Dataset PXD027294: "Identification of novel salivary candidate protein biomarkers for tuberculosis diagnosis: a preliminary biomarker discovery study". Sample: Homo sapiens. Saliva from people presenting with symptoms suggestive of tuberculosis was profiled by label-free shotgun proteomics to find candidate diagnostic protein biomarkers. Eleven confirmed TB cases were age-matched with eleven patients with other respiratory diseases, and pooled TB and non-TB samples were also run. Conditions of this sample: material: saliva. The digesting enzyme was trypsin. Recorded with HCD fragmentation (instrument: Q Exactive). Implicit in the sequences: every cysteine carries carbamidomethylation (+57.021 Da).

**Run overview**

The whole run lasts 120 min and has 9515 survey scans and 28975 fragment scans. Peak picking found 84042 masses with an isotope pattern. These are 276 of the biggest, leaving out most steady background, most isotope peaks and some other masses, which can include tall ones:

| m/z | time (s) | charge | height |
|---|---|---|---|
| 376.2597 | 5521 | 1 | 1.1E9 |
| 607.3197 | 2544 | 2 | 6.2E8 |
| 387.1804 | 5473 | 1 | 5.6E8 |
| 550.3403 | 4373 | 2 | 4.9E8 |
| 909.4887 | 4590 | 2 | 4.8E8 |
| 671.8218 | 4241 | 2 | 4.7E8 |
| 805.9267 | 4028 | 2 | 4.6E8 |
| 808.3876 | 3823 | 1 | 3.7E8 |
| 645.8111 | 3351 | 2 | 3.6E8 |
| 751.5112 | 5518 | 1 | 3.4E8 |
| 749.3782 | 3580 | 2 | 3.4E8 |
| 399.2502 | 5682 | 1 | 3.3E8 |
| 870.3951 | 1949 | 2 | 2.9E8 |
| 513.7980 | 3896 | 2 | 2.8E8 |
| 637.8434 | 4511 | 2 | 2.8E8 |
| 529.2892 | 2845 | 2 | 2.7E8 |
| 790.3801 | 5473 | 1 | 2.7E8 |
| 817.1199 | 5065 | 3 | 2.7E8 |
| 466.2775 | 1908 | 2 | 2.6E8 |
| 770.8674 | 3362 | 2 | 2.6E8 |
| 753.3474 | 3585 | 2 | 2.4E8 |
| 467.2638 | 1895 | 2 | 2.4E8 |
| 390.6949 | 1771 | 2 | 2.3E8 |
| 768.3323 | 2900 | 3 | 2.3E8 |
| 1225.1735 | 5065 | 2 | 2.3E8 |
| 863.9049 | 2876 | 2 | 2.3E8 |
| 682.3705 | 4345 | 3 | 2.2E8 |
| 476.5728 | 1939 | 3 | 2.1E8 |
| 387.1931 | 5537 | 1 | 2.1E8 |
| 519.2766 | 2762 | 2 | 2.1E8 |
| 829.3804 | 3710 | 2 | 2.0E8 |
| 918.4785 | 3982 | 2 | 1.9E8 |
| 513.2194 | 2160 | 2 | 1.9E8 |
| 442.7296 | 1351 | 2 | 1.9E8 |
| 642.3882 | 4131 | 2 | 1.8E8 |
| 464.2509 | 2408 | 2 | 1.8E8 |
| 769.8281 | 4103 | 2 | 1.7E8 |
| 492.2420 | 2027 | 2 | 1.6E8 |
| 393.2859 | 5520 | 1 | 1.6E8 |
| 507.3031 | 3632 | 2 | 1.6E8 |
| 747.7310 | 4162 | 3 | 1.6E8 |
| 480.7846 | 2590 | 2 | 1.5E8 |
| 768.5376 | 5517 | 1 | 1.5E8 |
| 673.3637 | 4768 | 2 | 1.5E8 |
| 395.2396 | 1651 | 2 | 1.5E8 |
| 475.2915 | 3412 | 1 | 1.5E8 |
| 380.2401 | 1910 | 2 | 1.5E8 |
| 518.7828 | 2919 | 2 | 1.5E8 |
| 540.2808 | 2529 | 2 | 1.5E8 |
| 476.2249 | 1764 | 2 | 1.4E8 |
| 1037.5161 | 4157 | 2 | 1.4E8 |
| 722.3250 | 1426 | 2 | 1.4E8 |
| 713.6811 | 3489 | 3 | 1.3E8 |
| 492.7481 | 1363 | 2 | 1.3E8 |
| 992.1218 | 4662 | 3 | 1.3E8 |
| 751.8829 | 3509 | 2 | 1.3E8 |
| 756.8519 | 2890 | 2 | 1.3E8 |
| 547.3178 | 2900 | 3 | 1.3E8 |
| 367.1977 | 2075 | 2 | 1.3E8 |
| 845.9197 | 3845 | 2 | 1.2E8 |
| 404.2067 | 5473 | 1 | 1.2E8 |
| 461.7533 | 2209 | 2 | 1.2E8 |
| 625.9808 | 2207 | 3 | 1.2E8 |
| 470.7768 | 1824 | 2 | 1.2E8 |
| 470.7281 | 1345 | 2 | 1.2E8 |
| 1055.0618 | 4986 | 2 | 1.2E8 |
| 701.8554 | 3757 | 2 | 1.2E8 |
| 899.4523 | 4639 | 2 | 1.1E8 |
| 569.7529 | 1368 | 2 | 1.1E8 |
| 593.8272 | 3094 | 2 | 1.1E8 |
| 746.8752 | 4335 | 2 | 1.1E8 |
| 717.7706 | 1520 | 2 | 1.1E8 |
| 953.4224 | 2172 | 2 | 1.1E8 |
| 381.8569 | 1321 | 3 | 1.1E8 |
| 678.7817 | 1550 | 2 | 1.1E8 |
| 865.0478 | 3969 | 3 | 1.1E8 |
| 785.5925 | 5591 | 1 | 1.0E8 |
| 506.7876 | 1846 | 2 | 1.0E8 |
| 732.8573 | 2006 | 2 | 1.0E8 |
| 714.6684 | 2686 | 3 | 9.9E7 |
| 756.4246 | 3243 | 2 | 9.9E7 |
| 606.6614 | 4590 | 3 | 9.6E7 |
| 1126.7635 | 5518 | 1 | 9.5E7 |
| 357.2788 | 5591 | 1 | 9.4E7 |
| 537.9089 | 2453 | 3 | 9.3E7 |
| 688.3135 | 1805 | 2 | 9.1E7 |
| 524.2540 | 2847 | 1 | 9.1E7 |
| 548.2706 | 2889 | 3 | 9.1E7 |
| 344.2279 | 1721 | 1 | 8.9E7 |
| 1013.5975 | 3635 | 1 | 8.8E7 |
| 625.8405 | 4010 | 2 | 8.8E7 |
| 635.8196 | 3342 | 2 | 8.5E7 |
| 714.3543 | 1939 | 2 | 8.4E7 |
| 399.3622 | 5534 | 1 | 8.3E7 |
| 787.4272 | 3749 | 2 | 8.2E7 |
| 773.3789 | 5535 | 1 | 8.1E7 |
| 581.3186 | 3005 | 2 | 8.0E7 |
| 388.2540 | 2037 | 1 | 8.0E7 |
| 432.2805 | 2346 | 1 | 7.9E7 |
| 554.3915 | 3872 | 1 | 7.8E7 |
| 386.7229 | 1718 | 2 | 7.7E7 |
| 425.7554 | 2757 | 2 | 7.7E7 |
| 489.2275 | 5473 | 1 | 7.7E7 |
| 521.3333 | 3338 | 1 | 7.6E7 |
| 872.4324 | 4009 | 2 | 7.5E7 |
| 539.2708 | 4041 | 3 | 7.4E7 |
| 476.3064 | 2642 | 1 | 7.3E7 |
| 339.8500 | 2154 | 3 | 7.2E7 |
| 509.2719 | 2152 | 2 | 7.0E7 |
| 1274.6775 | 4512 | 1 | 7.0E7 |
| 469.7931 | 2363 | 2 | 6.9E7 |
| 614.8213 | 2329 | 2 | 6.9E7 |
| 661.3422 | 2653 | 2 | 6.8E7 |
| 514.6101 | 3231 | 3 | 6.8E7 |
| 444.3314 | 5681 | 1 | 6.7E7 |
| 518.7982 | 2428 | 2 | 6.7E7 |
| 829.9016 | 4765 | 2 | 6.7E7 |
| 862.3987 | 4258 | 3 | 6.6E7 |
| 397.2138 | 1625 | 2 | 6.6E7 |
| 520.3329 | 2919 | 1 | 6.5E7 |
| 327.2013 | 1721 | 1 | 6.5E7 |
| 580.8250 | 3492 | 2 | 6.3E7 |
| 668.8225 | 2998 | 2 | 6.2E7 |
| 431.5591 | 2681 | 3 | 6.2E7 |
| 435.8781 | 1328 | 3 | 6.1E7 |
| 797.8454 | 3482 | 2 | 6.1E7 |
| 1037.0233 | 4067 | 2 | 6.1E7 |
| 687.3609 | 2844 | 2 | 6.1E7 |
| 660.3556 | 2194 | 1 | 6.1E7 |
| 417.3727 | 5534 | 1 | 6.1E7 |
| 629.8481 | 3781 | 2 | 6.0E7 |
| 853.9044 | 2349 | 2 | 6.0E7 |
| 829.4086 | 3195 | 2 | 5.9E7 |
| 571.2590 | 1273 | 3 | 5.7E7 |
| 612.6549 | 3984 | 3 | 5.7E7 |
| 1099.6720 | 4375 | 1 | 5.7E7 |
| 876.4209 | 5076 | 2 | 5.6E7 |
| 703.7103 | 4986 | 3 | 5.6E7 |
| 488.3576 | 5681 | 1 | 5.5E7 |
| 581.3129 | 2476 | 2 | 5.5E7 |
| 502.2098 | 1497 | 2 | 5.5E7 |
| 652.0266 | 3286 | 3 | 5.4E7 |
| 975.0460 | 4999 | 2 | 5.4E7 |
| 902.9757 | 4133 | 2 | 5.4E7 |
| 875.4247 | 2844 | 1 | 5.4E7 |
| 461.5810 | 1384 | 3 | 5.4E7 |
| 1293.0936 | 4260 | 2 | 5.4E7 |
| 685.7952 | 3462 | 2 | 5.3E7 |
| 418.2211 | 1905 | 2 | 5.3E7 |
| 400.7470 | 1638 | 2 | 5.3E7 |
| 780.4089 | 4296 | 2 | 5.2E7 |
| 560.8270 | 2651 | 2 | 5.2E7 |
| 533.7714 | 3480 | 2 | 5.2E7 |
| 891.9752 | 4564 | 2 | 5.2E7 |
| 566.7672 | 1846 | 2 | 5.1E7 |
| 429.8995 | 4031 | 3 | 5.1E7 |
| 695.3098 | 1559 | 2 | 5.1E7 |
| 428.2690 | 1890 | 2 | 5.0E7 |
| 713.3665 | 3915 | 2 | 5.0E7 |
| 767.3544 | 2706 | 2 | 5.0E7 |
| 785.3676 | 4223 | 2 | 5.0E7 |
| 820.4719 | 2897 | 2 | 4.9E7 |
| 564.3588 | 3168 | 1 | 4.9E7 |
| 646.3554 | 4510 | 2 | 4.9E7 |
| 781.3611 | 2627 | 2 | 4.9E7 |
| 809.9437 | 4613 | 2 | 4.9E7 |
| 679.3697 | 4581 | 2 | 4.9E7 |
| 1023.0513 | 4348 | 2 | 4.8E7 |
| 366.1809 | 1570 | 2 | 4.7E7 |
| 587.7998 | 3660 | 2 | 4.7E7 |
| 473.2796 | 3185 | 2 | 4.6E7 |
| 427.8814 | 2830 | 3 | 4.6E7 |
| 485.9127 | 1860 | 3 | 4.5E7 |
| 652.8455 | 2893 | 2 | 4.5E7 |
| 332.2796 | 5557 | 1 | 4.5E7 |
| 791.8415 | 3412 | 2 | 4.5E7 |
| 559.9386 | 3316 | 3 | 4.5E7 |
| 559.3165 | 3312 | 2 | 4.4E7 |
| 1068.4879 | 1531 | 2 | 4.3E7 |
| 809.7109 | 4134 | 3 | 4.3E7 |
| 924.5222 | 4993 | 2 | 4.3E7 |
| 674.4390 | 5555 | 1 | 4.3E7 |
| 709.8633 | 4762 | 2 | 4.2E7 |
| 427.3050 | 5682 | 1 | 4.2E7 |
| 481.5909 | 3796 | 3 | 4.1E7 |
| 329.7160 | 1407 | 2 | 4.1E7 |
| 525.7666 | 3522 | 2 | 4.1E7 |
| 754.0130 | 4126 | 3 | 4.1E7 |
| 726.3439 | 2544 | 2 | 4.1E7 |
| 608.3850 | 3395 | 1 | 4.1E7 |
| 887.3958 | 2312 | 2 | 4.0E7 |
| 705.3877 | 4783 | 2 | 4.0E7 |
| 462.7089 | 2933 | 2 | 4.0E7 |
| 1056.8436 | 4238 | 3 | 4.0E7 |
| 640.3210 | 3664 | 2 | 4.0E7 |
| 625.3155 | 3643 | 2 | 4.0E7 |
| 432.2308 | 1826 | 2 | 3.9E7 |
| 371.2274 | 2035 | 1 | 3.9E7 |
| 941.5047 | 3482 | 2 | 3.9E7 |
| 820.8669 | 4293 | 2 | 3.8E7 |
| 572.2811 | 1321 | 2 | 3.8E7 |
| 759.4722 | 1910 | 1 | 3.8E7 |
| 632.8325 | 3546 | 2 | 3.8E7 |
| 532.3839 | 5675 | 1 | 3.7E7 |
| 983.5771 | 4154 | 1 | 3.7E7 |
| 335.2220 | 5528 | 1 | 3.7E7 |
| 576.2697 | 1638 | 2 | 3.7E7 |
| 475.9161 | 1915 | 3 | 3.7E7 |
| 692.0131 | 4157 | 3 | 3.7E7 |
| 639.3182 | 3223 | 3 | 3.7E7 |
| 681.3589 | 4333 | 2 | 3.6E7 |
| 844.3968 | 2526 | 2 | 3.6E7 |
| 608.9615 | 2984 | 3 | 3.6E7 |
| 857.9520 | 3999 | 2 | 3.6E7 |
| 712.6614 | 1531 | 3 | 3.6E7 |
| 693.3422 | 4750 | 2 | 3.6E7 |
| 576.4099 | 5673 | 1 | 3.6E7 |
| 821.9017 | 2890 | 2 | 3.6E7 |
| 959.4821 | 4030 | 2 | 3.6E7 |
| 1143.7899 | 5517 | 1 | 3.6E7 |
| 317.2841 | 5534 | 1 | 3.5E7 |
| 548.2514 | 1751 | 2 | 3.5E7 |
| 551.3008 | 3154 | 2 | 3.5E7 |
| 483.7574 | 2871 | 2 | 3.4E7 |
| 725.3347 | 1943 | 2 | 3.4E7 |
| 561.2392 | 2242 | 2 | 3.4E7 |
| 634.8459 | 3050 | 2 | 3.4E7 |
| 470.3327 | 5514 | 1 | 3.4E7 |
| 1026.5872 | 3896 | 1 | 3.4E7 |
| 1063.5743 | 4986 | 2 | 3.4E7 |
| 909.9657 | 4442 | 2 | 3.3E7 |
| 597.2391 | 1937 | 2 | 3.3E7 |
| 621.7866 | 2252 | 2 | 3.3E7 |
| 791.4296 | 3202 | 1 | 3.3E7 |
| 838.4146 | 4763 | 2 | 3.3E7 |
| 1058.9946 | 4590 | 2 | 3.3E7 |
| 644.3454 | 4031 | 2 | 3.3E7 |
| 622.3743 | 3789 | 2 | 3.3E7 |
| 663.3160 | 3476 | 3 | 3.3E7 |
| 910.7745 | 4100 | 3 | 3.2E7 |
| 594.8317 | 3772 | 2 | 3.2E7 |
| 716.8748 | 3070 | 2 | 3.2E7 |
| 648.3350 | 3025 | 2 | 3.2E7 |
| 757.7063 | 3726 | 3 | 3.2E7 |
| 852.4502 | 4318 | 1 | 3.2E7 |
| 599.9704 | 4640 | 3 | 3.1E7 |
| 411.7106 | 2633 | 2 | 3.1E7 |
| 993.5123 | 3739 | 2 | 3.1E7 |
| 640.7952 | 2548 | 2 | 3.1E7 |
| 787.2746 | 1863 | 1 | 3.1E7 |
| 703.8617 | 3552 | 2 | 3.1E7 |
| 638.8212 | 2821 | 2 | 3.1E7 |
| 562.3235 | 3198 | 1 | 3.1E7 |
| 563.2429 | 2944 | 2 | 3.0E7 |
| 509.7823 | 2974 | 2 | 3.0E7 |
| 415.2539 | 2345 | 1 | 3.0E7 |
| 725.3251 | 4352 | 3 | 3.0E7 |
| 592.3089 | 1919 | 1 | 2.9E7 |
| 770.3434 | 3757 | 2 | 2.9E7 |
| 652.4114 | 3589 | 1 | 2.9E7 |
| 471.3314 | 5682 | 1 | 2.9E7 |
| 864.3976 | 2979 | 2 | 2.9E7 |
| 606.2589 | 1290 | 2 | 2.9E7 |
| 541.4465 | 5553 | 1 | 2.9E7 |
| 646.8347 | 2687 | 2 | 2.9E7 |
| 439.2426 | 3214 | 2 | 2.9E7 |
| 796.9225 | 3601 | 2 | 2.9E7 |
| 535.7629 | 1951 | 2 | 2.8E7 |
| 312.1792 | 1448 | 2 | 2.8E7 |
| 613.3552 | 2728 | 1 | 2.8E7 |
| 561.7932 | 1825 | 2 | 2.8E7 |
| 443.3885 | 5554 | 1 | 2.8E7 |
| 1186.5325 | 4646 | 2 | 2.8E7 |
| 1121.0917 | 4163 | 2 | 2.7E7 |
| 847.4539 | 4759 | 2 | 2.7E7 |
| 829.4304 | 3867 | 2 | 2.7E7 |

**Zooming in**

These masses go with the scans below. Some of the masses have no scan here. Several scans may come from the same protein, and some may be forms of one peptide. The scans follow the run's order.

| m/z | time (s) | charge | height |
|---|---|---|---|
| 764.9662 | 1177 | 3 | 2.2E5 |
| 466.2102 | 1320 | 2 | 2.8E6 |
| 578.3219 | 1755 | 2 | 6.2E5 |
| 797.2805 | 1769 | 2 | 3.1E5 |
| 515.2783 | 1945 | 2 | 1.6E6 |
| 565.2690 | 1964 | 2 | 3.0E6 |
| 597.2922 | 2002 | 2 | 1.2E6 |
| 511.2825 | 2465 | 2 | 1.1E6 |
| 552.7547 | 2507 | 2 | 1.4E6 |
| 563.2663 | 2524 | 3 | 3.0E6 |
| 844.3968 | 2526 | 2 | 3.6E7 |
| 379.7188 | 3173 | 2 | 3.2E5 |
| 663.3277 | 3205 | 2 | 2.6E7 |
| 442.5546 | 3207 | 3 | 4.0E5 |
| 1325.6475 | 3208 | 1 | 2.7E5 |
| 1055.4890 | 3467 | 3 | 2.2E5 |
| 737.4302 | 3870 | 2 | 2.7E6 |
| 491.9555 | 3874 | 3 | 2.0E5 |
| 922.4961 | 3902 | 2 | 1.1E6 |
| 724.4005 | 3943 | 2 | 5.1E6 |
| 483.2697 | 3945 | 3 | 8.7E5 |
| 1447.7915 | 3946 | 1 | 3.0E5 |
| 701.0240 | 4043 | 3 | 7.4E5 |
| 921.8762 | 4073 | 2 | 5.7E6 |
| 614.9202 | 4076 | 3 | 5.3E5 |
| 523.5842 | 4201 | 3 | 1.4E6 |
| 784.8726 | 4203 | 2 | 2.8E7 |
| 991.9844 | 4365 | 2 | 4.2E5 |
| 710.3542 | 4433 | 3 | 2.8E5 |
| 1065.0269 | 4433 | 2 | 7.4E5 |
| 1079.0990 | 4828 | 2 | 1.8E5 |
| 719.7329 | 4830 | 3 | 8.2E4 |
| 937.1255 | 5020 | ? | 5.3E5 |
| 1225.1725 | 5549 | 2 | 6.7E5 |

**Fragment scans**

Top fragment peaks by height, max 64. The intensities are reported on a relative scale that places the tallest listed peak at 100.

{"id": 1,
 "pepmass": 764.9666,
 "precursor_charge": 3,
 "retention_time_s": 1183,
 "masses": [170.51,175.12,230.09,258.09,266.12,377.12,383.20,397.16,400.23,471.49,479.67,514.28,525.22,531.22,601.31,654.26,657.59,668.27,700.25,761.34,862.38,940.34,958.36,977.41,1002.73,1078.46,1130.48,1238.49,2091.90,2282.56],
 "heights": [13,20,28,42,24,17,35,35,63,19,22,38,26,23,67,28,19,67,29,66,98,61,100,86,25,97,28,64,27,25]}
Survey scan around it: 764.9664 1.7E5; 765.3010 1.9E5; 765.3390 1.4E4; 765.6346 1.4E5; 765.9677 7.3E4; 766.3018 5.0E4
Best match: MQHQECGSPCTDTCSNPQR
How sure: high
Peaks accounted for:
m/z 175.12: y1
m/z 400.23: y3
m/z 514.28: y4
m/z 601.31: y5
m/z 761.34: y6
m/z 862.38: y7
m/z 977.41: y8
m/z 1078.46: y9
m/z 1238.49: y10
m/z 668.27: y11(2+)
m/z 397.16: b3
m/z 525.22: b4
m/z 654.26: b5
m/z 958.36: b8
m/z 479.67: b8(2+)
m/z 383.20: y3-NH3
m/z 531.22: y9-NH3(2+)
m/z 940.34: b8-H2O
m/z 230.09: internal PC-CO
m/z 258.09: internal PC
m/z 266.12: internal QH
m/z 377.12: internal CTD

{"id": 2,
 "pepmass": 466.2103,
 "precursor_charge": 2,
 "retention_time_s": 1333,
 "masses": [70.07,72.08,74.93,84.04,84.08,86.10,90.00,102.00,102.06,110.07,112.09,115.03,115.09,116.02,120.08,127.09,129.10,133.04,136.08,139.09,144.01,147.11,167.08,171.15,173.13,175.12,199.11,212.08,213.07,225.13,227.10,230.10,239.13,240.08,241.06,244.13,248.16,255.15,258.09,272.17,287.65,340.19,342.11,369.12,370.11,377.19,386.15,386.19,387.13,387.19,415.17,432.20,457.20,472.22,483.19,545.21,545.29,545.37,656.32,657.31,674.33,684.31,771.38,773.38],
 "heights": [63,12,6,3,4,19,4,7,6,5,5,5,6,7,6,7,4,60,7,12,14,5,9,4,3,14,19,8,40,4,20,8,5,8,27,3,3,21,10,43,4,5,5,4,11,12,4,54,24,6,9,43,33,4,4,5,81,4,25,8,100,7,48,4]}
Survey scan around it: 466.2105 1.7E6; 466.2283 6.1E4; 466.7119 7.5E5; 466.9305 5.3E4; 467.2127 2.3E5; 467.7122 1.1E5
Best match: CPELCPR
How sure: high
Peaks accounted for:
m/z 175.12: y1
m/z 272.17: y2
m/z 432.20: y3
m/z 545.29: y4
m/z 674.33: y5
m/z 771.38: y6
m/z 386.19: y6(2+)
m/z 258.09: b2
m/z 387.13: b3
m/z 255.15: y2-NH3
m/z 415.17: y3-NH3
m/z 656.32: y5-H2O
m/z 377.19: y6-H2O(2+)
m/z 240.08: b2-H2O
m/z 369.12: b3-H2O
m/z 133.04: a1
m/z 230.10: a2
m/z 457.20: parent-H2O(2+)
m/z 199.11: internal PE-CO
m/z 227.10: internal PE
m/z 340.19: internal PEL
m/z 70.07: Imm-P
m/z 84.04: Imm-E-H2O
m/z 86.10: Imm-L/I
m/z 102.06: Imm-E
m/z 112.09: Imm-R-NH3

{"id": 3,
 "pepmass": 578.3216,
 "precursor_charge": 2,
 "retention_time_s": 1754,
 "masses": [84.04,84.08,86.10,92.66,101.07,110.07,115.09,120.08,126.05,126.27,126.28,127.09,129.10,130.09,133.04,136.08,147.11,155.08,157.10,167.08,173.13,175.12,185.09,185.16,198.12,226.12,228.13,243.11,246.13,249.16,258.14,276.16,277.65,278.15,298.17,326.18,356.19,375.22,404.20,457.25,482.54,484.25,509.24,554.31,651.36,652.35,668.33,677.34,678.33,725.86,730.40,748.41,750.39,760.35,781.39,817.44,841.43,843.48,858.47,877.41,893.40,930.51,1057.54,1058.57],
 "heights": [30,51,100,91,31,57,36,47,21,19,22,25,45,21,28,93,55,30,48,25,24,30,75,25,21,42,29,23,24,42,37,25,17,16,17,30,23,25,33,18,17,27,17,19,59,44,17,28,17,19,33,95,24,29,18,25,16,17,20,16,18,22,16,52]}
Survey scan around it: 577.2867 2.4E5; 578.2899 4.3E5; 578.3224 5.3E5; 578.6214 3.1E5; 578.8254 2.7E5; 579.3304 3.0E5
Best match: PSIQNQIVEK
How sure: high
Peaks accounted for:
m/z 147.11: y1
m/z 276.16: y2
m/z 375.22: y3
m/z 730.40: y6
m/z 858.47: y7
m/z 1058.57: y9
m/z 185.09: b2
m/z 298.17: b3
m/z 668.33: b6
m/z 129.10: y1-H2O
m/z 130.09: y1-NH3
m/z 258.14: y2-H2O
m/z 841.43: y7-NH3
m/z 167.08: b2-H2O
m/z 157.10: a2
m/z 356.19: internal IQN
m/z 484.25: internal IQNQ
m/z 84.04: Imm-E-H2O
m/z 84.08: Imm-K-NH3
m/z 86.10: Imm-L/I
m/z 101.07: Imm-Q

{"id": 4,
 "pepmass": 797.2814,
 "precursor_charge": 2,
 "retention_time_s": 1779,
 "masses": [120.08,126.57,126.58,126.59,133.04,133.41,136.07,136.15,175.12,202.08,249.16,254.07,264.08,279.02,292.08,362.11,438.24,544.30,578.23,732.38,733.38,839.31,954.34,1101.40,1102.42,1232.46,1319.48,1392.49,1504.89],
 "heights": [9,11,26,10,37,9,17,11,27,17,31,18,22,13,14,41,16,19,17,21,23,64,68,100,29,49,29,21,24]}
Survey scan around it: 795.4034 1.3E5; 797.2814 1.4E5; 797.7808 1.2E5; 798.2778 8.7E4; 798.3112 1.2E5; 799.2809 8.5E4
Best match: SNCMFDTCNCER
How sure: high
Peaks accounted for:
m/z 175.12: y1
m/z 578.23: y4
m/z 839.31: y6
m/z 954.34: y7
m/z 1101.40: y8
m/z 1232.46: y9
m/z 1392.49: y10
m/z 202.08: b2
m/z 362.11: b3
m/z 264.08: internal CM-CO
m/z 292.08: internal CM
m/z 120.08: Imm-F
m/z 133.04: Imm-C(cam)

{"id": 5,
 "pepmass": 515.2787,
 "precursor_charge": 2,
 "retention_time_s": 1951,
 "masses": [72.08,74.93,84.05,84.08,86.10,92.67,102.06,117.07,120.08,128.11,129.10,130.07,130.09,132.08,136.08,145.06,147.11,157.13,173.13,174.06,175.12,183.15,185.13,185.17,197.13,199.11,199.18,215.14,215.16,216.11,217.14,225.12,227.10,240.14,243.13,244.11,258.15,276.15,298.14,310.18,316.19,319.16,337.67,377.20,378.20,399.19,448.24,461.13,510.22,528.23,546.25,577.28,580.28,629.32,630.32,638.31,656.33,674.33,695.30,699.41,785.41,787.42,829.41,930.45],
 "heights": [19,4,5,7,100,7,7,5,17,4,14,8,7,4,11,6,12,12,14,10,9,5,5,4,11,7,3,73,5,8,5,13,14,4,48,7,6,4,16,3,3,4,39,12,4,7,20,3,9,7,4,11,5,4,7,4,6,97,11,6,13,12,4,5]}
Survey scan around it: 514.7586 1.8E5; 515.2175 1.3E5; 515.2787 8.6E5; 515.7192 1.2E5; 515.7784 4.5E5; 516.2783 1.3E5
Best match: ELIPEATEK
How sure: high
Peaks accounted for:
m/z 147.11: y1
m/z 276.15: y2
m/z 377.20: y3
m/z 448.24: y4
m/z 577.28: y5
m/z 674.33: y6
m/z 337.67: y6(2+)
m/z 787.42: y7
m/z 243.13: b2
m/z 129.10: y1-H2O
m/z 130.09: y1-NH3
m/z 258.15: y2-H2O
m/z 216.11: y4-NH3(2+)
m/z 656.33: y6-H2O
m/z 225.12: b2-H2O
m/z 102.06: a1
m/z 215.14: a2
m/z 199.11: internal PE-CO
m/z 227.10: internal PE
m/z 298.14: internal PEA
m/z 399.19: internal PEAT
m/z 528.23: internal PEATE
m/z 84.05: Imm-E-H2O
m/z 84.08: Imm-K-NH3
m/z 86.10: Imm-L/I

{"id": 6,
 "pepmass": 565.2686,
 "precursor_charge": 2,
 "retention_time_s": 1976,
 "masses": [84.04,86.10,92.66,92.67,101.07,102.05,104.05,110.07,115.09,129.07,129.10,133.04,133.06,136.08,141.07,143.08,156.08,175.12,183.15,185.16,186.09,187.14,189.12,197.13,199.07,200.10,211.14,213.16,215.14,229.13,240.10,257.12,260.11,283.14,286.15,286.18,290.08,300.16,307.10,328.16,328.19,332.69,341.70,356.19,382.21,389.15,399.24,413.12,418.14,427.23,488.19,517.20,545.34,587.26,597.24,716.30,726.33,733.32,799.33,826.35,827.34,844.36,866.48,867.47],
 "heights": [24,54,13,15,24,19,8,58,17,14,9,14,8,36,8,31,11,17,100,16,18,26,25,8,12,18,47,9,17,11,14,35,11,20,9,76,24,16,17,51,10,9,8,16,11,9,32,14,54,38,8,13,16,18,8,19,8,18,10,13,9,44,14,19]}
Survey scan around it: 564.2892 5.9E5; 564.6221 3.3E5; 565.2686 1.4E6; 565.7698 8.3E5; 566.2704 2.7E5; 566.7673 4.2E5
Best match: AAGGAVCEQPLG
How sure: high
Peaks accounted for:
m/z 189.12: y2
m/z 286.18: y3
m/z 143.08: b2
m/z 200.10: b3
m/z 257.12: b4
m/z 328.16: b5
m/z 427.23: b6
m/z 587.26: b7
m/z 716.30: b8
m/z 844.36: b9
m/z 826.35: b9-H2O
m/z 827.34: b9-NH3
m/z 115.09: a2
m/z 229.13: a4
m/z 300.16: a5
m/z 399.24: a6
m/z 186.09: internal AGG
m/z 389.15: internal VCE
m/z 418.14: internal CEQ
m/z 517.20: internal VCEQ
m/z 84.04: Imm-E-H2O
m/z 86.10: Imm-L/I
m/z 101.07: Imm-Q
m/z 102.05: Imm-E
m/z 133.04: Imm-C(cam)

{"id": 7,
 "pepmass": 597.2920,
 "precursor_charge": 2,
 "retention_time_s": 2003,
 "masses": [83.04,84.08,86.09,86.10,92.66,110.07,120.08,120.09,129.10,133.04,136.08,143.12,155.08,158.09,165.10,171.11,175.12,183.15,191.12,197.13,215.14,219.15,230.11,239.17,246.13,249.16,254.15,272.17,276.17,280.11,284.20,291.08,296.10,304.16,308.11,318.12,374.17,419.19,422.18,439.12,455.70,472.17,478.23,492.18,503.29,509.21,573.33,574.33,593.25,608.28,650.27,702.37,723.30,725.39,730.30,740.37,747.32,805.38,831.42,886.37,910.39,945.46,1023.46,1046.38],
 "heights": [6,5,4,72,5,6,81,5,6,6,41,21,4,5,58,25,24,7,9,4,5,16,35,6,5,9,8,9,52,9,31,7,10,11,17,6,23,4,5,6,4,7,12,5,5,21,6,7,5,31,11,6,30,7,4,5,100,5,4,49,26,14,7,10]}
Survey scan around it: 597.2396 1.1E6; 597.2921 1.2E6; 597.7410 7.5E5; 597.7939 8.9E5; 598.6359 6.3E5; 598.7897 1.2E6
Best match: GIIYPGDSDTR
How sure: high
Peaks accounted for:
m/z 175.12: y1
m/z 276.17: y2
m/z 478.23: y4
m/z 593.25: y5
m/z 650.27: y6
m/z 747.32: y7
m/z 374.17: y7(2+)
m/z 910.39: y8
m/z 455.70: y8(2+)
m/z 1023.46: y9
m/z 171.11: b2
m/z 284.20: b3
m/z 158.09: y1-NH3
m/z 730.30: y7-NH3
m/z 143.12: a2
m/z 155.08: internal PG
m/z 472.17: internal PGDSD
m/z 86.10: Imm-L/I
m/z 136.08: Imm-Y

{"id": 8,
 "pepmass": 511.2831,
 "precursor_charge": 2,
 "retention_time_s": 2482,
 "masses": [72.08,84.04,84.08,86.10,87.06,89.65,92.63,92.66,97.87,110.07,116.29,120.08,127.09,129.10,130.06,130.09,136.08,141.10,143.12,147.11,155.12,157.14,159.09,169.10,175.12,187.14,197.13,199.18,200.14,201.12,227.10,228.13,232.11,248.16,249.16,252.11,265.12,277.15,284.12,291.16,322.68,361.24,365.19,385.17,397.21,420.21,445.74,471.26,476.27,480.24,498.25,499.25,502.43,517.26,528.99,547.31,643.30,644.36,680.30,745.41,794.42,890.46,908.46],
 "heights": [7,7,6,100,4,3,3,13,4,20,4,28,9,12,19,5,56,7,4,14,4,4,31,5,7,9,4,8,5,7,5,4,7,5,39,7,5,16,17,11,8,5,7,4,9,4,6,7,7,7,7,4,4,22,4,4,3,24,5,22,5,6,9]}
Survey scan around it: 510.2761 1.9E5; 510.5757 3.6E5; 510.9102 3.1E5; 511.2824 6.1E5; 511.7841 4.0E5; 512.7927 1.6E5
Best match: IYTPADLTK
How sure: high
Peaks accounted for:
m/z 147.11: y1
m/z 248.16: y2
m/z 361.24: y3
m/z 476.27: y4
m/z 547.31: y5
m/z 644.36: y6
m/z 322.68: y6(2+)
m/z 745.41: y7
m/z 908.46: y8
m/z 277.15: b2
m/z 129.10: y1-H2O
m/z 130.09: y1-NH3
m/z 890.46: y8-H2O
m/z 445.74: y8-H2O(2+)
m/z 643.30: b6-H2O
m/z 249.16: a2
m/z 141.10: internal PA-CO
m/z 169.10: internal PA
m/z 265.12: internal YT
m/z 284.12: internal PAD
m/z 385.17: internal TPAD
m/z 397.21: internal PADL
m/z 498.25: internal PADLT
m/z 84.08: Imm-K-NH3
m/z 86.10: Imm-L/I
m/z 136.08: Imm-Y

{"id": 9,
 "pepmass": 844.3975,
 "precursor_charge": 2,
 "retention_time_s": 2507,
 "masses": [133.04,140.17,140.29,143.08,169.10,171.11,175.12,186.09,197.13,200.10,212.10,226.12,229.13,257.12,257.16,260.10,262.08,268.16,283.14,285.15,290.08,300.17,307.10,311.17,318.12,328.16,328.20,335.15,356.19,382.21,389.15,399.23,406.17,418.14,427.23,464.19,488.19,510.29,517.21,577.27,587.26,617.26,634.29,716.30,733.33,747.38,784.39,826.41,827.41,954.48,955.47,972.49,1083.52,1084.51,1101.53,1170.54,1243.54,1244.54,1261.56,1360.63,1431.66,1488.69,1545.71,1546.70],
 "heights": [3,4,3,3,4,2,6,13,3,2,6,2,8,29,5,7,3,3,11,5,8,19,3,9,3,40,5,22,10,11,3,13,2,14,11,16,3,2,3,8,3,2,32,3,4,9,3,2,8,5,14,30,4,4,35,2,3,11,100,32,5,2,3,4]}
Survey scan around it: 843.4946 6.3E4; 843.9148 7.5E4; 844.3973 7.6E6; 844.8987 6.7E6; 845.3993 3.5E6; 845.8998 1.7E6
Against scan 6, this peptide measures about 558.26 Da heavier. Shared peaks include scan 6's b2, b3, b4, b5, b6, b7 and b8. Moved by the same mass: scan 6's y2 to 747.38 (y6 here).
Best match: AAGGAVCEQPLGLECR
How sure: high
Peaks accounted for:
m/z 175.12: y1
m/z 335.15: y2
m/z 464.19: y3
m/z 577.27: y4
m/z 634.29: y5
m/z 747.38: y6
m/z 972.49: y8
m/z 1101.53: y9
m/z 1261.56: y10
m/z 1360.63: y11
m/z 1431.66: y12
m/z 1488.69: y13
m/z 1545.71: y14
m/z 143.08: b2
m/z 200.10: b3
m/z 257.12: b4
m/z 328.16: b5
m/z 427.23: b6
m/z 587.26: b7
m/z 716.30: b8
m/z 318.12: y2-NH3
m/z 827.41: y7-NH3
m/z 954.48: y8-H2O
m/z 955.47: y8-NH3
m/z 1083.52: y9-H2O
m/z 1084.51: y9-NH3
m/z 1243.54: y10-H2O
m/z 1244.54: y10-NH3
m/z 229.13: a4
m/z 300.17: a5
m/z 399.23: a6
m/z 171.11: internal AV
m/z 186.09: internal AGG
m/z 226.12: internal QP
m/z 260.10: internal VC
m/z 262.08: internal CE-CO
m/z 268.16: internal PLG
m/z 285.15: internal GGAV
m/z 290.08: internal CE
m/z 389.15: internal VCE
m/z 418.14: internal CEQ
m/z 510.29: internal PLGLE
m/z 517.21: internal VCEQ
m/z 133.04: Imm-C(cam)

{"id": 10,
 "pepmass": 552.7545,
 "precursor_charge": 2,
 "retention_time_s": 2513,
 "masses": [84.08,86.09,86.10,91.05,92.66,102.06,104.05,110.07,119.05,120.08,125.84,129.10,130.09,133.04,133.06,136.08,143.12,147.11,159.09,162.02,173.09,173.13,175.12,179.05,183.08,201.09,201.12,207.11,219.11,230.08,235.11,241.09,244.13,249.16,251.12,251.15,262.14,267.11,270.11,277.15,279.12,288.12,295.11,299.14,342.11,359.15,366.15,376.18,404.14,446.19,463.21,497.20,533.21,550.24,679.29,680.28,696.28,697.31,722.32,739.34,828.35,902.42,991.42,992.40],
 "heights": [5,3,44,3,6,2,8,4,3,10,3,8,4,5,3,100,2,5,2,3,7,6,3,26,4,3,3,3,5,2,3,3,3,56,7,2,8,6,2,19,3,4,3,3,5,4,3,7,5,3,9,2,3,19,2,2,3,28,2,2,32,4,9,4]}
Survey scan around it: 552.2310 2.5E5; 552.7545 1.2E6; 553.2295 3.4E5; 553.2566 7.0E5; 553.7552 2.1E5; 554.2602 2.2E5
Best match: LYMFSSNDK
How sure: high
Peaks accounted for:
m/z 147.11: y1
m/z 262.14: y2
m/z 376.18: y3
m/z 463.21: y4
m/z 550.24: y5
m/z 697.31: y6
m/z 828.35: y7
m/z 991.42: y8
m/z 277.15: b2
m/z 129.10: y1-H2O
m/z 130.09: y1-NH3
m/z 244.13: y2-H2O
m/z 359.15: y3-NH3
m/z 446.19: y4-NH3
m/z 533.21: y5-NH3
m/z 267.11: y5-NH3(2+)
m/z 680.28: y6-NH3
m/z 249.16: a2
m/z 207.11: internal FS-CO
m/z 230.08: internal ND
m/z 235.11: internal FS
m/z 251.12: internal MF-CO
m/z 279.12: internal MF
m/z 295.11: internal YM
m/z 366.15: internal MFS
m/z 404.14: internal SSND
m/z 84.08: Imm-K-NH3
m/z 86.10: Imm-L/I
m/z 104.05: Imm-M
m/z 120.08: Imm-F
m/z 136.08: Imm-Y

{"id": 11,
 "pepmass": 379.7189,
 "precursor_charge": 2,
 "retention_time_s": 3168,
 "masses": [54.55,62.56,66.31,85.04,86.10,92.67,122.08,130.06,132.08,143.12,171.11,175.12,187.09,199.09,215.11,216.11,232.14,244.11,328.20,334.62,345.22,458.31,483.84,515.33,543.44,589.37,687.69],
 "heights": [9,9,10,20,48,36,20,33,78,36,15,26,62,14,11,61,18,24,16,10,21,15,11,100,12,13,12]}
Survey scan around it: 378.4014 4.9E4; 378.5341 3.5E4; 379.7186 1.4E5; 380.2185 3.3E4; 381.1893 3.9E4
Best match: GWGLLGR
How sure: high
Peaks accounted for:
m/z 175.12: y1
m/z 232.14: y2
m/z 345.22: y3
m/z 458.31: y4
m/z 515.33: y5
m/z 244.11: b2
m/z 215.11: y2-NH3
m/z 328.20: y3-NH3
m/z 216.11: a2
m/z 143.12: internal GL-CO
m/z 171.11: internal GL
m/z 86.10: Imm-L/I

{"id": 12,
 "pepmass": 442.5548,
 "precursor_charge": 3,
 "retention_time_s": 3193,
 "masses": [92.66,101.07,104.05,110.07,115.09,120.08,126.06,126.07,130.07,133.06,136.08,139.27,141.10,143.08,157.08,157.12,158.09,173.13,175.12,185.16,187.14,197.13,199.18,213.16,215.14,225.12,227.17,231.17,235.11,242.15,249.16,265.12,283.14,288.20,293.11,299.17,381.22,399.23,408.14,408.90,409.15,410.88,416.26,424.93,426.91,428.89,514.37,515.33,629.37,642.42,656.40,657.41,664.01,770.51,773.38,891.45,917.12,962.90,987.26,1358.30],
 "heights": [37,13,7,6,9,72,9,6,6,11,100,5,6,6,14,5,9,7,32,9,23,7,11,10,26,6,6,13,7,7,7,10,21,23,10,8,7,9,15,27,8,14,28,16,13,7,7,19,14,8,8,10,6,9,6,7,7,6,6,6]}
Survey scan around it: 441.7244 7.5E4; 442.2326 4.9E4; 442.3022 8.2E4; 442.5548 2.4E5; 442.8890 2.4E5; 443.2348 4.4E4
Best match: AAYEDFNVQLR
How sure: high
Peaks accounted for:
m/z 175.12: y1
m/z 288.20: y2
m/z 416.26: y3
m/z 515.33: y4
m/z 629.37: y5
m/z 891.45: y7
m/z 143.08: b2
m/z 158.09: y1-NH3
m/z 399.23: y3-NH3
m/z 115.09: a2
m/z 408.14: internal YED
m/z 101.07: Imm-Q
m/z 120.08: Imm-F
m/z 136.08: Imm-Y

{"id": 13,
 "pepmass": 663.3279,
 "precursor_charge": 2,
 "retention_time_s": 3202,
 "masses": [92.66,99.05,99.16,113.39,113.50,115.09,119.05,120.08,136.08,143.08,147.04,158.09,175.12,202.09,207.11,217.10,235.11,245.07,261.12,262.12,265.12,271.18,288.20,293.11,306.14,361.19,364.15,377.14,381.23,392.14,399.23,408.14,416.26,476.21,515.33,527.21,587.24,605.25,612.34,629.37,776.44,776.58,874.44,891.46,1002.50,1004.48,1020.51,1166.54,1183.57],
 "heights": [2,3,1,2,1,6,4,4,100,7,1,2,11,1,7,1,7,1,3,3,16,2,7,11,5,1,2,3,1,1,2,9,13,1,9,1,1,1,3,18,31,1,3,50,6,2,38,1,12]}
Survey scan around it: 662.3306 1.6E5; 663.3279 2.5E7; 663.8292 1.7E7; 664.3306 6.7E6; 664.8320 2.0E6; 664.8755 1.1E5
The same neutral mass as scan 12, in a different charge state and at about the same time. Recurring here: that scan's b2, y1, y2, y3, y4, y5 and y7.
Best match: AAYEDFNVQLR
How sure: high
Peaks accounted for:
m/z 175.12: y1
m/z 288.20: y2
m/z 416.26: y3
m/z 515.33: y4
m/z 629.37: y5
m/z 776.44: y6
m/z 891.46: y7
m/z 1020.51: y8
m/z 1183.57: y9
m/z 143.08: b2
m/z 306.14: b3
m/z 158.09: y1-NH3
m/z 271.18: y2-NH3
m/z 399.23: y3-NH3
m/z 612.34: y5-NH3
m/z 874.44: y7-NH3
m/z 1002.50: y8-H2O
m/z 1166.54: y9-NH3
m/z 115.09: a2
m/z 207.11: internal AY-CO
m/z 235.11: internal AY
m/z 245.07: internal ED
m/z 262.12: internal FN
m/z 265.12: internal YE-CO
m/z 293.11: internal YE
m/z 361.19: internal FNV
m/z 364.15: internal AYE
m/z 377.14: internal DFN
m/z 392.14: internal EDF
m/z 408.14: internal YED
m/z 476.21: internal DFNV
m/z 120.08: Imm-F
m/z 136.08: Imm-Y

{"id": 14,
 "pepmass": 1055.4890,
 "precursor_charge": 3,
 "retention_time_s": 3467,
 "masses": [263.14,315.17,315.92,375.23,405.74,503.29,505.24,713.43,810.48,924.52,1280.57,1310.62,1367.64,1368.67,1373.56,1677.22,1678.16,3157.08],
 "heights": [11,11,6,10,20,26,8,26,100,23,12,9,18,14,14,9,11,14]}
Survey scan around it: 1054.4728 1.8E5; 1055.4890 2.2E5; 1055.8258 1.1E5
Best match: SAM[Oxidation]STATVTVNVEDQDEGPECNPPIQTVR isolated at M+3
How sure: low
Peaks accounted for:
m/z 375.23: y3
m/z 503.29: y4
m/z 713.43: y6
m/z 810.48: y7
m/z 405.74: y7(2+)
m/z 924.52: y8
m/z 315.17: internal TVN

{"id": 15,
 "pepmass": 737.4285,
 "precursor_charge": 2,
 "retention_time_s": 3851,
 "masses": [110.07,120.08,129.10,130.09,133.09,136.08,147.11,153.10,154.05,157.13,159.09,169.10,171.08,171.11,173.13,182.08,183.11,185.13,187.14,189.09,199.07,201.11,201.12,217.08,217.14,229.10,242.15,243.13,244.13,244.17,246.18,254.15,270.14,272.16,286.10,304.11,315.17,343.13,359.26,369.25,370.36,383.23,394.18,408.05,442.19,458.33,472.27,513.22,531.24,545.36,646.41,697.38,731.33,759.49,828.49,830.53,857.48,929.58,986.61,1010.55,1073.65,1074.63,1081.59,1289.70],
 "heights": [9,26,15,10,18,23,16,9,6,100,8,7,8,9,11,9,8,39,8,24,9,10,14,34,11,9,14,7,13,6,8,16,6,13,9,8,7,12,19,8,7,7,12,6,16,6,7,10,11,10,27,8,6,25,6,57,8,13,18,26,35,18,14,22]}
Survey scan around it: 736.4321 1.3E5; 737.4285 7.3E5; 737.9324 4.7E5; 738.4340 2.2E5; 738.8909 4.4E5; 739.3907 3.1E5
Best match: AISESGVALTSVLVK
How sure: high
Peaks accounted for:
m/z 147.11: y1
m/z 246.18: y2
m/z 359.26: y3
m/z 458.33: y4
m/z 545.36: y5
m/z 646.41: y6
m/z 759.49: y7
m/z 830.53: y8
m/z 929.58: y9
m/z 986.61: y10
m/z 1073.65: y11
m/z 185.13: b2
m/z 272.16: b3
m/z 129.10: y1-H2O
m/z 130.09: y1-NH3
m/z 254.15: b3-H2O
m/z 157.13: a2
m/z 244.17: a3
m/z 171.08: internal TS-H2O
m/z 171.11: internal VA
m/z 173.13: internal IS-CO
m/z 183.11: internal IS-H2O
m/z 189.09: internal TS
m/z 199.07: internal SE-H2O
m/z 201.12: internal IS
m/z 217.08: internal SE
m/z 244.13: internal SGV
m/z 286.10: internal SES-H2O
m/z 304.11: internal SES

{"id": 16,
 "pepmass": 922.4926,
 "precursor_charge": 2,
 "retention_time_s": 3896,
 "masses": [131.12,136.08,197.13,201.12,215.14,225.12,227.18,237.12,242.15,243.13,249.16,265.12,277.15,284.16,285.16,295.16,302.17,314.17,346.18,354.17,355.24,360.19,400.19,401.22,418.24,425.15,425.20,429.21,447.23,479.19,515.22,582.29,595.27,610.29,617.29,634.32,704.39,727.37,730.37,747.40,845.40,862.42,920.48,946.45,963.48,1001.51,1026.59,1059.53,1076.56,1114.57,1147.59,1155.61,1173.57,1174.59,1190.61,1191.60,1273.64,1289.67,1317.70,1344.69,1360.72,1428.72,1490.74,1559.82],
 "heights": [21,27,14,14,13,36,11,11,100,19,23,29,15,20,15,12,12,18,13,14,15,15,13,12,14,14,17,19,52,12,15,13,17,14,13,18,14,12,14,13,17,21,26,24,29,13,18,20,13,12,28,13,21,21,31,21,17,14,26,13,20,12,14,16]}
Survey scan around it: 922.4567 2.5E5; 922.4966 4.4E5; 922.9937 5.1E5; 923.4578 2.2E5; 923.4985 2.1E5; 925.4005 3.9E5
Best match: LQLEAVNITDLSEN[Deamidated]RK
How sure: very low
Runners-up: LQLEAVNITDLSENR[Deamidated]K, very low
Too few site-determining ions to place the modification firmly.
Peaks accounted for (top candidate):
m/z 418.24: y3
m/z 634.32: y5
m/z 747.40: y6
m/z 862.42: y7
m/z 963.48: y8
m/z 1076.56: y9
m/z 1190.61: y10
m/z 1289.67: y11
m/z 1360.72: y12
m/z 242.15: b2
m/z 355.24: b3
m/z 401.22: y3-NH3
m/z 617.29: y5-NH3
m/z 730.37: y6-NH3
m/z 845.40: y7-NH3
m/z 946.45: y8-NH3
m/z 1059.53: y9-NH3
m/z 1173.57: y10-NH3
m/z 225.12: b2-NH3
m/z 285.16: internal AVN
m/z 314.17: internal LEA

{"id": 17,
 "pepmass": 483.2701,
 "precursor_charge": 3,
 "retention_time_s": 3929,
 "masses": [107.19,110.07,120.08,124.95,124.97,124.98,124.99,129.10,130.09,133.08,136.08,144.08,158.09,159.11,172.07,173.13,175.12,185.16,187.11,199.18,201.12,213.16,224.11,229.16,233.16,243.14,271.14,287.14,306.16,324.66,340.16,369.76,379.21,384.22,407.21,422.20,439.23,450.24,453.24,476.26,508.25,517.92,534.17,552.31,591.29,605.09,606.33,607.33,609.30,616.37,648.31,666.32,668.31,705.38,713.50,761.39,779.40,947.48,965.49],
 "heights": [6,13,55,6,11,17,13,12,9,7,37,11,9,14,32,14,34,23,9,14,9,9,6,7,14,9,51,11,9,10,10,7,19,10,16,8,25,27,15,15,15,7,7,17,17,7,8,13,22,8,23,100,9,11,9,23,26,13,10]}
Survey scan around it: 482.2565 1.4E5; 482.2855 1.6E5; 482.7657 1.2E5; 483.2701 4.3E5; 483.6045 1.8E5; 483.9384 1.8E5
Best match: NGVLVSVLGTTTMR
How sure: high
Peaks accounted for:
m/z 175.12: y1
m/z 306.16: y2
m/z 407.21: y3
m/z 508.25: y4
m/z 609.30: y5
m/z 666.32: y6
m/z 779.40: y7
m/z 965.49: y9
m/z 172.07: b2
m/z 271.14: b3
m/z 384.22: b4
m/z 158.09: y1-NH3
m/z 591.29: y5-H2O
m/z 648.31: y6-H2O
m/z 324.66: y6-H2O(2+)
m/z 761.39: y7-H2O
m/z 947.48: y9-H2O
m/z 552.31: b6-H2O
m/z 144.08: a2
m/z 243.14: a3
m/z 159.11: internal VS-CO
m/z 185.16: internal VL-CO
m/z 187.11: internal VS
m/z 213.16: internal VL

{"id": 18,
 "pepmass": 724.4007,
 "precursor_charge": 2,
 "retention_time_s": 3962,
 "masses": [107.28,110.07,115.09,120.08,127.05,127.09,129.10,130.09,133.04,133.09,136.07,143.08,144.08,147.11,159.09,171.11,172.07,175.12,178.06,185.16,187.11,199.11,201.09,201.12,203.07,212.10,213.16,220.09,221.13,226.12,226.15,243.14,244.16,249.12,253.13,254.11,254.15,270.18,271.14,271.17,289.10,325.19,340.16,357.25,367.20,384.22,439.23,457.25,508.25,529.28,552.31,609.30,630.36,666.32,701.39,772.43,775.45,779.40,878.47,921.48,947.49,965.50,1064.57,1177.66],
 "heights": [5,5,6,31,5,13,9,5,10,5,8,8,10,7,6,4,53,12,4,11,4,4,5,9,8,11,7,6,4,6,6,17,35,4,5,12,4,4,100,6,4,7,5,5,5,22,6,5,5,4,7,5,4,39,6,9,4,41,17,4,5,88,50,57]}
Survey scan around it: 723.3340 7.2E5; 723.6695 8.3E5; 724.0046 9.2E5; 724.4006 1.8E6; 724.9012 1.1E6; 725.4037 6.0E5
The same neutral mass as scan 17, at another charge. Shared peaks include that scan's b3, b4, y1, y4, y5, y6, y7 and y9.
Best match: NGVLVSVLGTTTMR
How sure: high
Peaks accounted for:
m/z 175.12: y1
m/z 508.25: y4
m/z 609.30: y5
m/z 666.32: y6
m/z 779.40: y7
m/z 878.47: y8
m/z 965.50: y9
m/z 1064.57: y10
m/z 1177.66: y11
m/z 172.07: b2
m/z 271.14: b3
m/z 384.22: b4
m/z 947.49: y9-H2O
m/z 630.36: y12-NH3(2+)
m/z 253.13: b3-H2O
m/z 254.11: b3-NH3
m/z 367.20: b4-NH3
m/z 552.31: b6-H2O
m/z 144.08: a2
m/z 243.14: a3
m/z 171.11: internal LG
m/z 185.16: internal VL-CO
m/z 187.11: internal VS
m/z 213.16: internal VL
m/z 270.18: internal GVL

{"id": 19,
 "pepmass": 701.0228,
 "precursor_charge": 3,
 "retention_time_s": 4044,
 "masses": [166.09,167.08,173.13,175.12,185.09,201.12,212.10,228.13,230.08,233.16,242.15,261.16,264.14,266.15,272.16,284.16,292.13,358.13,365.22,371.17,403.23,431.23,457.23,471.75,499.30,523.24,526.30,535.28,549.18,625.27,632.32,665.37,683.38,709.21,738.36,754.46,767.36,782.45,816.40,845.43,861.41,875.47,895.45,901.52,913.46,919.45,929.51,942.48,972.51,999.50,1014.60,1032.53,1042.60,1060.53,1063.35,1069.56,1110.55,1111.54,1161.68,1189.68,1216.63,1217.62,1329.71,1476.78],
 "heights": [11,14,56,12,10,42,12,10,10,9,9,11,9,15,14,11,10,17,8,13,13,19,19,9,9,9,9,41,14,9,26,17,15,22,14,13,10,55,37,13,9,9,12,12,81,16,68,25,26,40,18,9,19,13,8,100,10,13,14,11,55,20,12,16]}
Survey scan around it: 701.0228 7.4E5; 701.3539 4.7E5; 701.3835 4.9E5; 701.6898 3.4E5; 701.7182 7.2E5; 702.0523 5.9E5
Best match: NN[Deamidated]QLVAGYLQGPNVNLEEK
How sure: low
Runners-up: N[Deamidated]NQLVAGYLQGPNVNLEEK, very low
Too few site-determining ions to place the modification firmly.
Peaks accounted for (top candidate):
m/z 632.32: y5
m/z 845.43: y7
m/z 942.48: y8
m/z 471.75: y8(2+)
m/z 999.50: y9
m/z 230.08: b2
m/z 358.13: b3
m/z 861.41: b8
m/z 1110.55: y10-NH3
m/z 1111.54: y10-NH3 M+1

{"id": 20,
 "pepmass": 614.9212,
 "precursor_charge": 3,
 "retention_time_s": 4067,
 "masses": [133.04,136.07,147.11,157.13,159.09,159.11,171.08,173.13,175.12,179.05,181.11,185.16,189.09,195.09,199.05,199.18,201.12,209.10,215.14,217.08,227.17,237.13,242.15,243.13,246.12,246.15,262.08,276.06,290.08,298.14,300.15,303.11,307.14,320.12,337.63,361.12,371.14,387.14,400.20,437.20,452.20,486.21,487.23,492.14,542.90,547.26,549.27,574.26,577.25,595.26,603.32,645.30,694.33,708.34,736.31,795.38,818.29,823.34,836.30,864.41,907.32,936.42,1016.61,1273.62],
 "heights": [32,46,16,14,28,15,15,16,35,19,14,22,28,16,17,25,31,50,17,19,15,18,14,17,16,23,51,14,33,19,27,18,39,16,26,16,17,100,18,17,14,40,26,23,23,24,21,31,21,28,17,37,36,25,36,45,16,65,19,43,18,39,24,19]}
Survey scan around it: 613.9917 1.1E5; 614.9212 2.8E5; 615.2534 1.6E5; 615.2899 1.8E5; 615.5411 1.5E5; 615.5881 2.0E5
Best match: SEDCLCAALSSYVHAC
How sure: high
Peaks accounted for:
m/z 179.05: y1
m/z 387.14: y3
m/z 486.21: y4
m/z 736.31: y6
m/z 823.34: y7
m/z 936.42: y8
m/z 217.08: b2
m/z 492.14: b4
m/z 907.32: b8
m/z 818.29: b7-H2O
m/z 189.09: a2
m/z 303.11: internal CAA
m/z 400.20: internal YVH
m/z 487.23: internal SYVH
m/z 133.04: Imm-C(cam)
m/z 136.07: Imm-Y

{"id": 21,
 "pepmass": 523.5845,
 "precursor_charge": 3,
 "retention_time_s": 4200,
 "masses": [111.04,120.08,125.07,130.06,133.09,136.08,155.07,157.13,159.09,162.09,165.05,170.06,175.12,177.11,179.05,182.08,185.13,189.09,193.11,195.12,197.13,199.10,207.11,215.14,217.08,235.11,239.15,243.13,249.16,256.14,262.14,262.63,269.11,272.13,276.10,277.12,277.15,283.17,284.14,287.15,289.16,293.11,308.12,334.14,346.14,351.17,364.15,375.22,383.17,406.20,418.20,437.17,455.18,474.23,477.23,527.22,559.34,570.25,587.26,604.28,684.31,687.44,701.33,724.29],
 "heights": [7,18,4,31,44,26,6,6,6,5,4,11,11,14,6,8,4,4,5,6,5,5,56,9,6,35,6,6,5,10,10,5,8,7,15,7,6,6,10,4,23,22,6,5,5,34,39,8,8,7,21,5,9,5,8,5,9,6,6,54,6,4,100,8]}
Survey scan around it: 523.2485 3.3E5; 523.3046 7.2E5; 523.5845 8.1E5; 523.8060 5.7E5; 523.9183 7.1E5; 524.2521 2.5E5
Best match: SFEIYEVPWENR
How sure: high
Peaks accounted for:
m/z 175.12: y1
m/z 289.16: y2
m/z 418.20: y3
m/z 604.28: y4
m/z 701.33: y5
m/z 351.17: y5(2+)
m/z 235.11: b2
m/z 364.15: b3
m/z 477.23: b4
m/z 272.13: y2-NH3
m/z 587.26: y4-NH3
m/z 684.31: y5-NH3
m/z 346.14: b3-H2O
m/z 207.11: a2
m/z 197.13: internal VP
m/z 215.14: internal EI-CO
m/z 243.13: internal EI
m/z 249.16: internal IY-CO
m/z 256.14: internal PW-CO
m/z 277.12: internal FE
m/z 277.15: internal IY
m/z 284.14: internal PW
m/z 293.11: internal YE
m/z 406.20: internal EIY
m/z 120.08: Imm-F
m/z 136.08: Imm-Y
m/z 159.09: Imm-W

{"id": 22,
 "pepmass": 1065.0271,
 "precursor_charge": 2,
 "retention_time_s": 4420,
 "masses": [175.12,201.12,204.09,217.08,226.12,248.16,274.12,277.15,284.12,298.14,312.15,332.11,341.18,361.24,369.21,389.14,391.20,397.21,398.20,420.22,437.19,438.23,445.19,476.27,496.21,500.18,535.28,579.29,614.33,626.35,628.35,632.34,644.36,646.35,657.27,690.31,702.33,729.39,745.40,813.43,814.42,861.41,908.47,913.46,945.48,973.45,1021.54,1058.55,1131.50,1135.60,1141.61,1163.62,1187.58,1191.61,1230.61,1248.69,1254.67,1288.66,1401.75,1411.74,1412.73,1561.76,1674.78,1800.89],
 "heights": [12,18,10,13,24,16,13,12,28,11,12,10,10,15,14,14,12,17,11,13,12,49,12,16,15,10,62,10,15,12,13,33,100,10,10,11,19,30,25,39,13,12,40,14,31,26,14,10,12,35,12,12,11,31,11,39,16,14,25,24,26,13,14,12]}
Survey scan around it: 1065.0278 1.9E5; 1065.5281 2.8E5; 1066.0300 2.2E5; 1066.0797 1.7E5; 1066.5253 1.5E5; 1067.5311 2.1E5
Against scan 8, the neutral mass is about 1107.49 Da heavier. Recurring here: scan 8's y2, y3, y4, y6, y7 and y8.
Best match: LSEDCLYLNIYTPADLTK
How sure: high
Peaks accounted for:
m/z 248.16: y2
m/z 361.24: y3
m/z 476.27: y4
m/z 644.36: y6
m/z 745.40: y7
m/z 908.47: y8
m/z 1021.54: y9
m/z 1135.60: y10
m/z 1248.69: y11
m/z 1411.74: y12
m/z 201.12: b2
m/z 445.19: b4
m/z 626.35: y6-H2O
m/z 312.15: b3-H2O
m/z 284.12: internal PAD
m/z 332.11: internal SED
m/z 389.14: internal DCL
m/z 397.21: internal PADL
m/z 437.19: internal CLY
m/z 1412.73: y12 M+1

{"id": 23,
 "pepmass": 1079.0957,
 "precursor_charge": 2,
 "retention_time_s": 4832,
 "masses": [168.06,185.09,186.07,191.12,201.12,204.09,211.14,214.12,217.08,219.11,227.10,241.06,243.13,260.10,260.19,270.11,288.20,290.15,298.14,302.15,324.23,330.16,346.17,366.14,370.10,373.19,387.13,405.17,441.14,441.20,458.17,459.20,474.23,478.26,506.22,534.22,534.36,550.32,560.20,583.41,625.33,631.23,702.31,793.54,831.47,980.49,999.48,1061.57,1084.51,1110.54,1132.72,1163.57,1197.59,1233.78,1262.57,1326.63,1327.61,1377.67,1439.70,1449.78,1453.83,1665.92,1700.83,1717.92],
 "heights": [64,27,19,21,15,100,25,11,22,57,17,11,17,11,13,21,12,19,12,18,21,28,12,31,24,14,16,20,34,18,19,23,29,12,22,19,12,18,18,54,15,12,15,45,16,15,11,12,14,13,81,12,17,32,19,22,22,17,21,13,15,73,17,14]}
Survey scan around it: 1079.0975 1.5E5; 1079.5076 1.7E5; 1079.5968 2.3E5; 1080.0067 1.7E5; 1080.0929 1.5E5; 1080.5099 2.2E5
Best match: AFATTPDGYTPELPLPLIIK
How sure: fairly high
Peaks accounted for:
m/z 260.19: y2
m/z 583.41: y5
m/z 793.54: y7
m/z 1132.72: y10
m/z 1233.78: y11
m/z 1665.92: y15
m/z 219.11: b2
m/z 290.15: b3
m/z 373.19: b4-H2O
m/z 474.23: b5-H2O
m/z 191.12: a2
m/z 270.11: internal PDG
m/z 324.23: internal LPL
m/z 534.22: internal PDGYT
m/z 534.36: internal PLPLI
m/z 550.32: internal PELPL

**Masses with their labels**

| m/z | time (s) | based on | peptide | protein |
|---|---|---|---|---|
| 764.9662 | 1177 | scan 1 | MQHQECGSPCTDTCSNPQR | MUC5B |
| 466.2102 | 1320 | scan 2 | CPELCPR | MUC5B |
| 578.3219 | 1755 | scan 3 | PSIQNQIVEK | ALDH3A1 |
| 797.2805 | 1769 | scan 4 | SNCMFDTCNCER | MUC5B (or a close relative) |
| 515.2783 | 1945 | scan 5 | ELIPEATEK | CES1 |
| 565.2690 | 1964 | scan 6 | AAGGAVCEQPLG | MUC5B |
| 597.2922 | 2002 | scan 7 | GIIYPGDSDTR | IGHV5-51 |
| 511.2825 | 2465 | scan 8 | IYTPADLTK | CES1 (or a close relative) |
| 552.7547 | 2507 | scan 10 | LYMFSSNDK | ALDH3A1 |
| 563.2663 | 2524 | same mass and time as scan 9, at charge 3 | AAGGAVCEQPLGLECR | MUC5B |
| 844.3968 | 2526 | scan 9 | AAGGAVCEQPLGLECR | MUC5B |
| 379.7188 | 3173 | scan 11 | GWGLLGR | ELANE |
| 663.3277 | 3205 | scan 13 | AAYEDFNVQLR | MUC5B |
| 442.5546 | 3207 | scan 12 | AAYEDFNVQLR | MUC5B |
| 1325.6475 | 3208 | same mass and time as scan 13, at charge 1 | AAYEDFNVQLR | MUC5B |
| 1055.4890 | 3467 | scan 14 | SAM[Oxidation]STATVTVNVEDQDEGPECNPPIQTVR isolated at M+3 (uncertain) | DSC2, if the peptide is right |
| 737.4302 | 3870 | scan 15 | AISESGVALTSVLVK | CES1 (or a close relative) |
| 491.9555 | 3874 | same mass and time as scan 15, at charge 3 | AISESGVALTSVLVK | CES1 (or a close relative) |
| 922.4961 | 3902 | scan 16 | LQLEAVNITDLSEN[Deamidated]RK (only a guess) | IL1RN, if the peptide is right |
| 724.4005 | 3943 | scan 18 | NGVLVSVLGTTTMR | MUC5B |
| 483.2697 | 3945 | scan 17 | NGVLVSVLGTTTMR | MUC5B |
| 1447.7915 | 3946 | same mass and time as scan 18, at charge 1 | NGVLVSVLGTTTMR | MUC5B |
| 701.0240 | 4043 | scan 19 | NN[Deamidated]QLVAGYLQGPNVNLEEK (site uncertain) | IL1RN |
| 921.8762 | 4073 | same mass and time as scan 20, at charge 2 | SEDCLCAALSSYVHAC | MUC5B (or a close relative) |
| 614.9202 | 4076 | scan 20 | SEDCLCAALSSYVHAC | MUC5B (or a close relative) |
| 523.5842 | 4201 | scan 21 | SFEIYEVPWENR | CST1 |
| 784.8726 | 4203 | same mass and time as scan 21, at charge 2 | SFEIYEVPWENR | CST1 |
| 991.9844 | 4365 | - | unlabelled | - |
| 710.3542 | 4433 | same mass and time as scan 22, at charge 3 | LSEDCLYLNIYTPADLTK | CES1 (or a close relative) |
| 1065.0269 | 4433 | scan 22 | LSEDCLYLNIYTPADLTK | CES1 (or a close relative) |
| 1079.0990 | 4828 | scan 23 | AFATTPDGYTPELPLPLIIK | DSC2 |
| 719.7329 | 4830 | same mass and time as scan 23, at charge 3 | AFATTPDGYTPELPLPLIIK | DSC2 |
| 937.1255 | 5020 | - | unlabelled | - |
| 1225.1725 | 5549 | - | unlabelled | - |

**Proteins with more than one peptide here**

- Scans 1, 2, 4, 6, 9, 12, 13, 17, 18 and 20: 8 peptides of Mucin-5B (MUC5B, Q9HC84). These scans cover residues 109-119, 321-327, 333-351, 646-673, 2346-2361 and 5174-5187 of its 5762 residues. 2 of the peptides could also come from a close relative.
- Scans 3 and 10: 2 peptides of Aldehyde dehydrogenase, dimeric NADP-preferring (ALDH3A1, P30838). These scans cover residues 254-263 and 364-372 of its 453 residues.
- Scans 5, 8, 15 and 22: 4 peptides of Liver carboxylesterase 1 (CES1, P23141). These scans cover residues 112-129, 243-257 and 394-402 of its 567 residues. 3 of the peptides could also come from a close relative.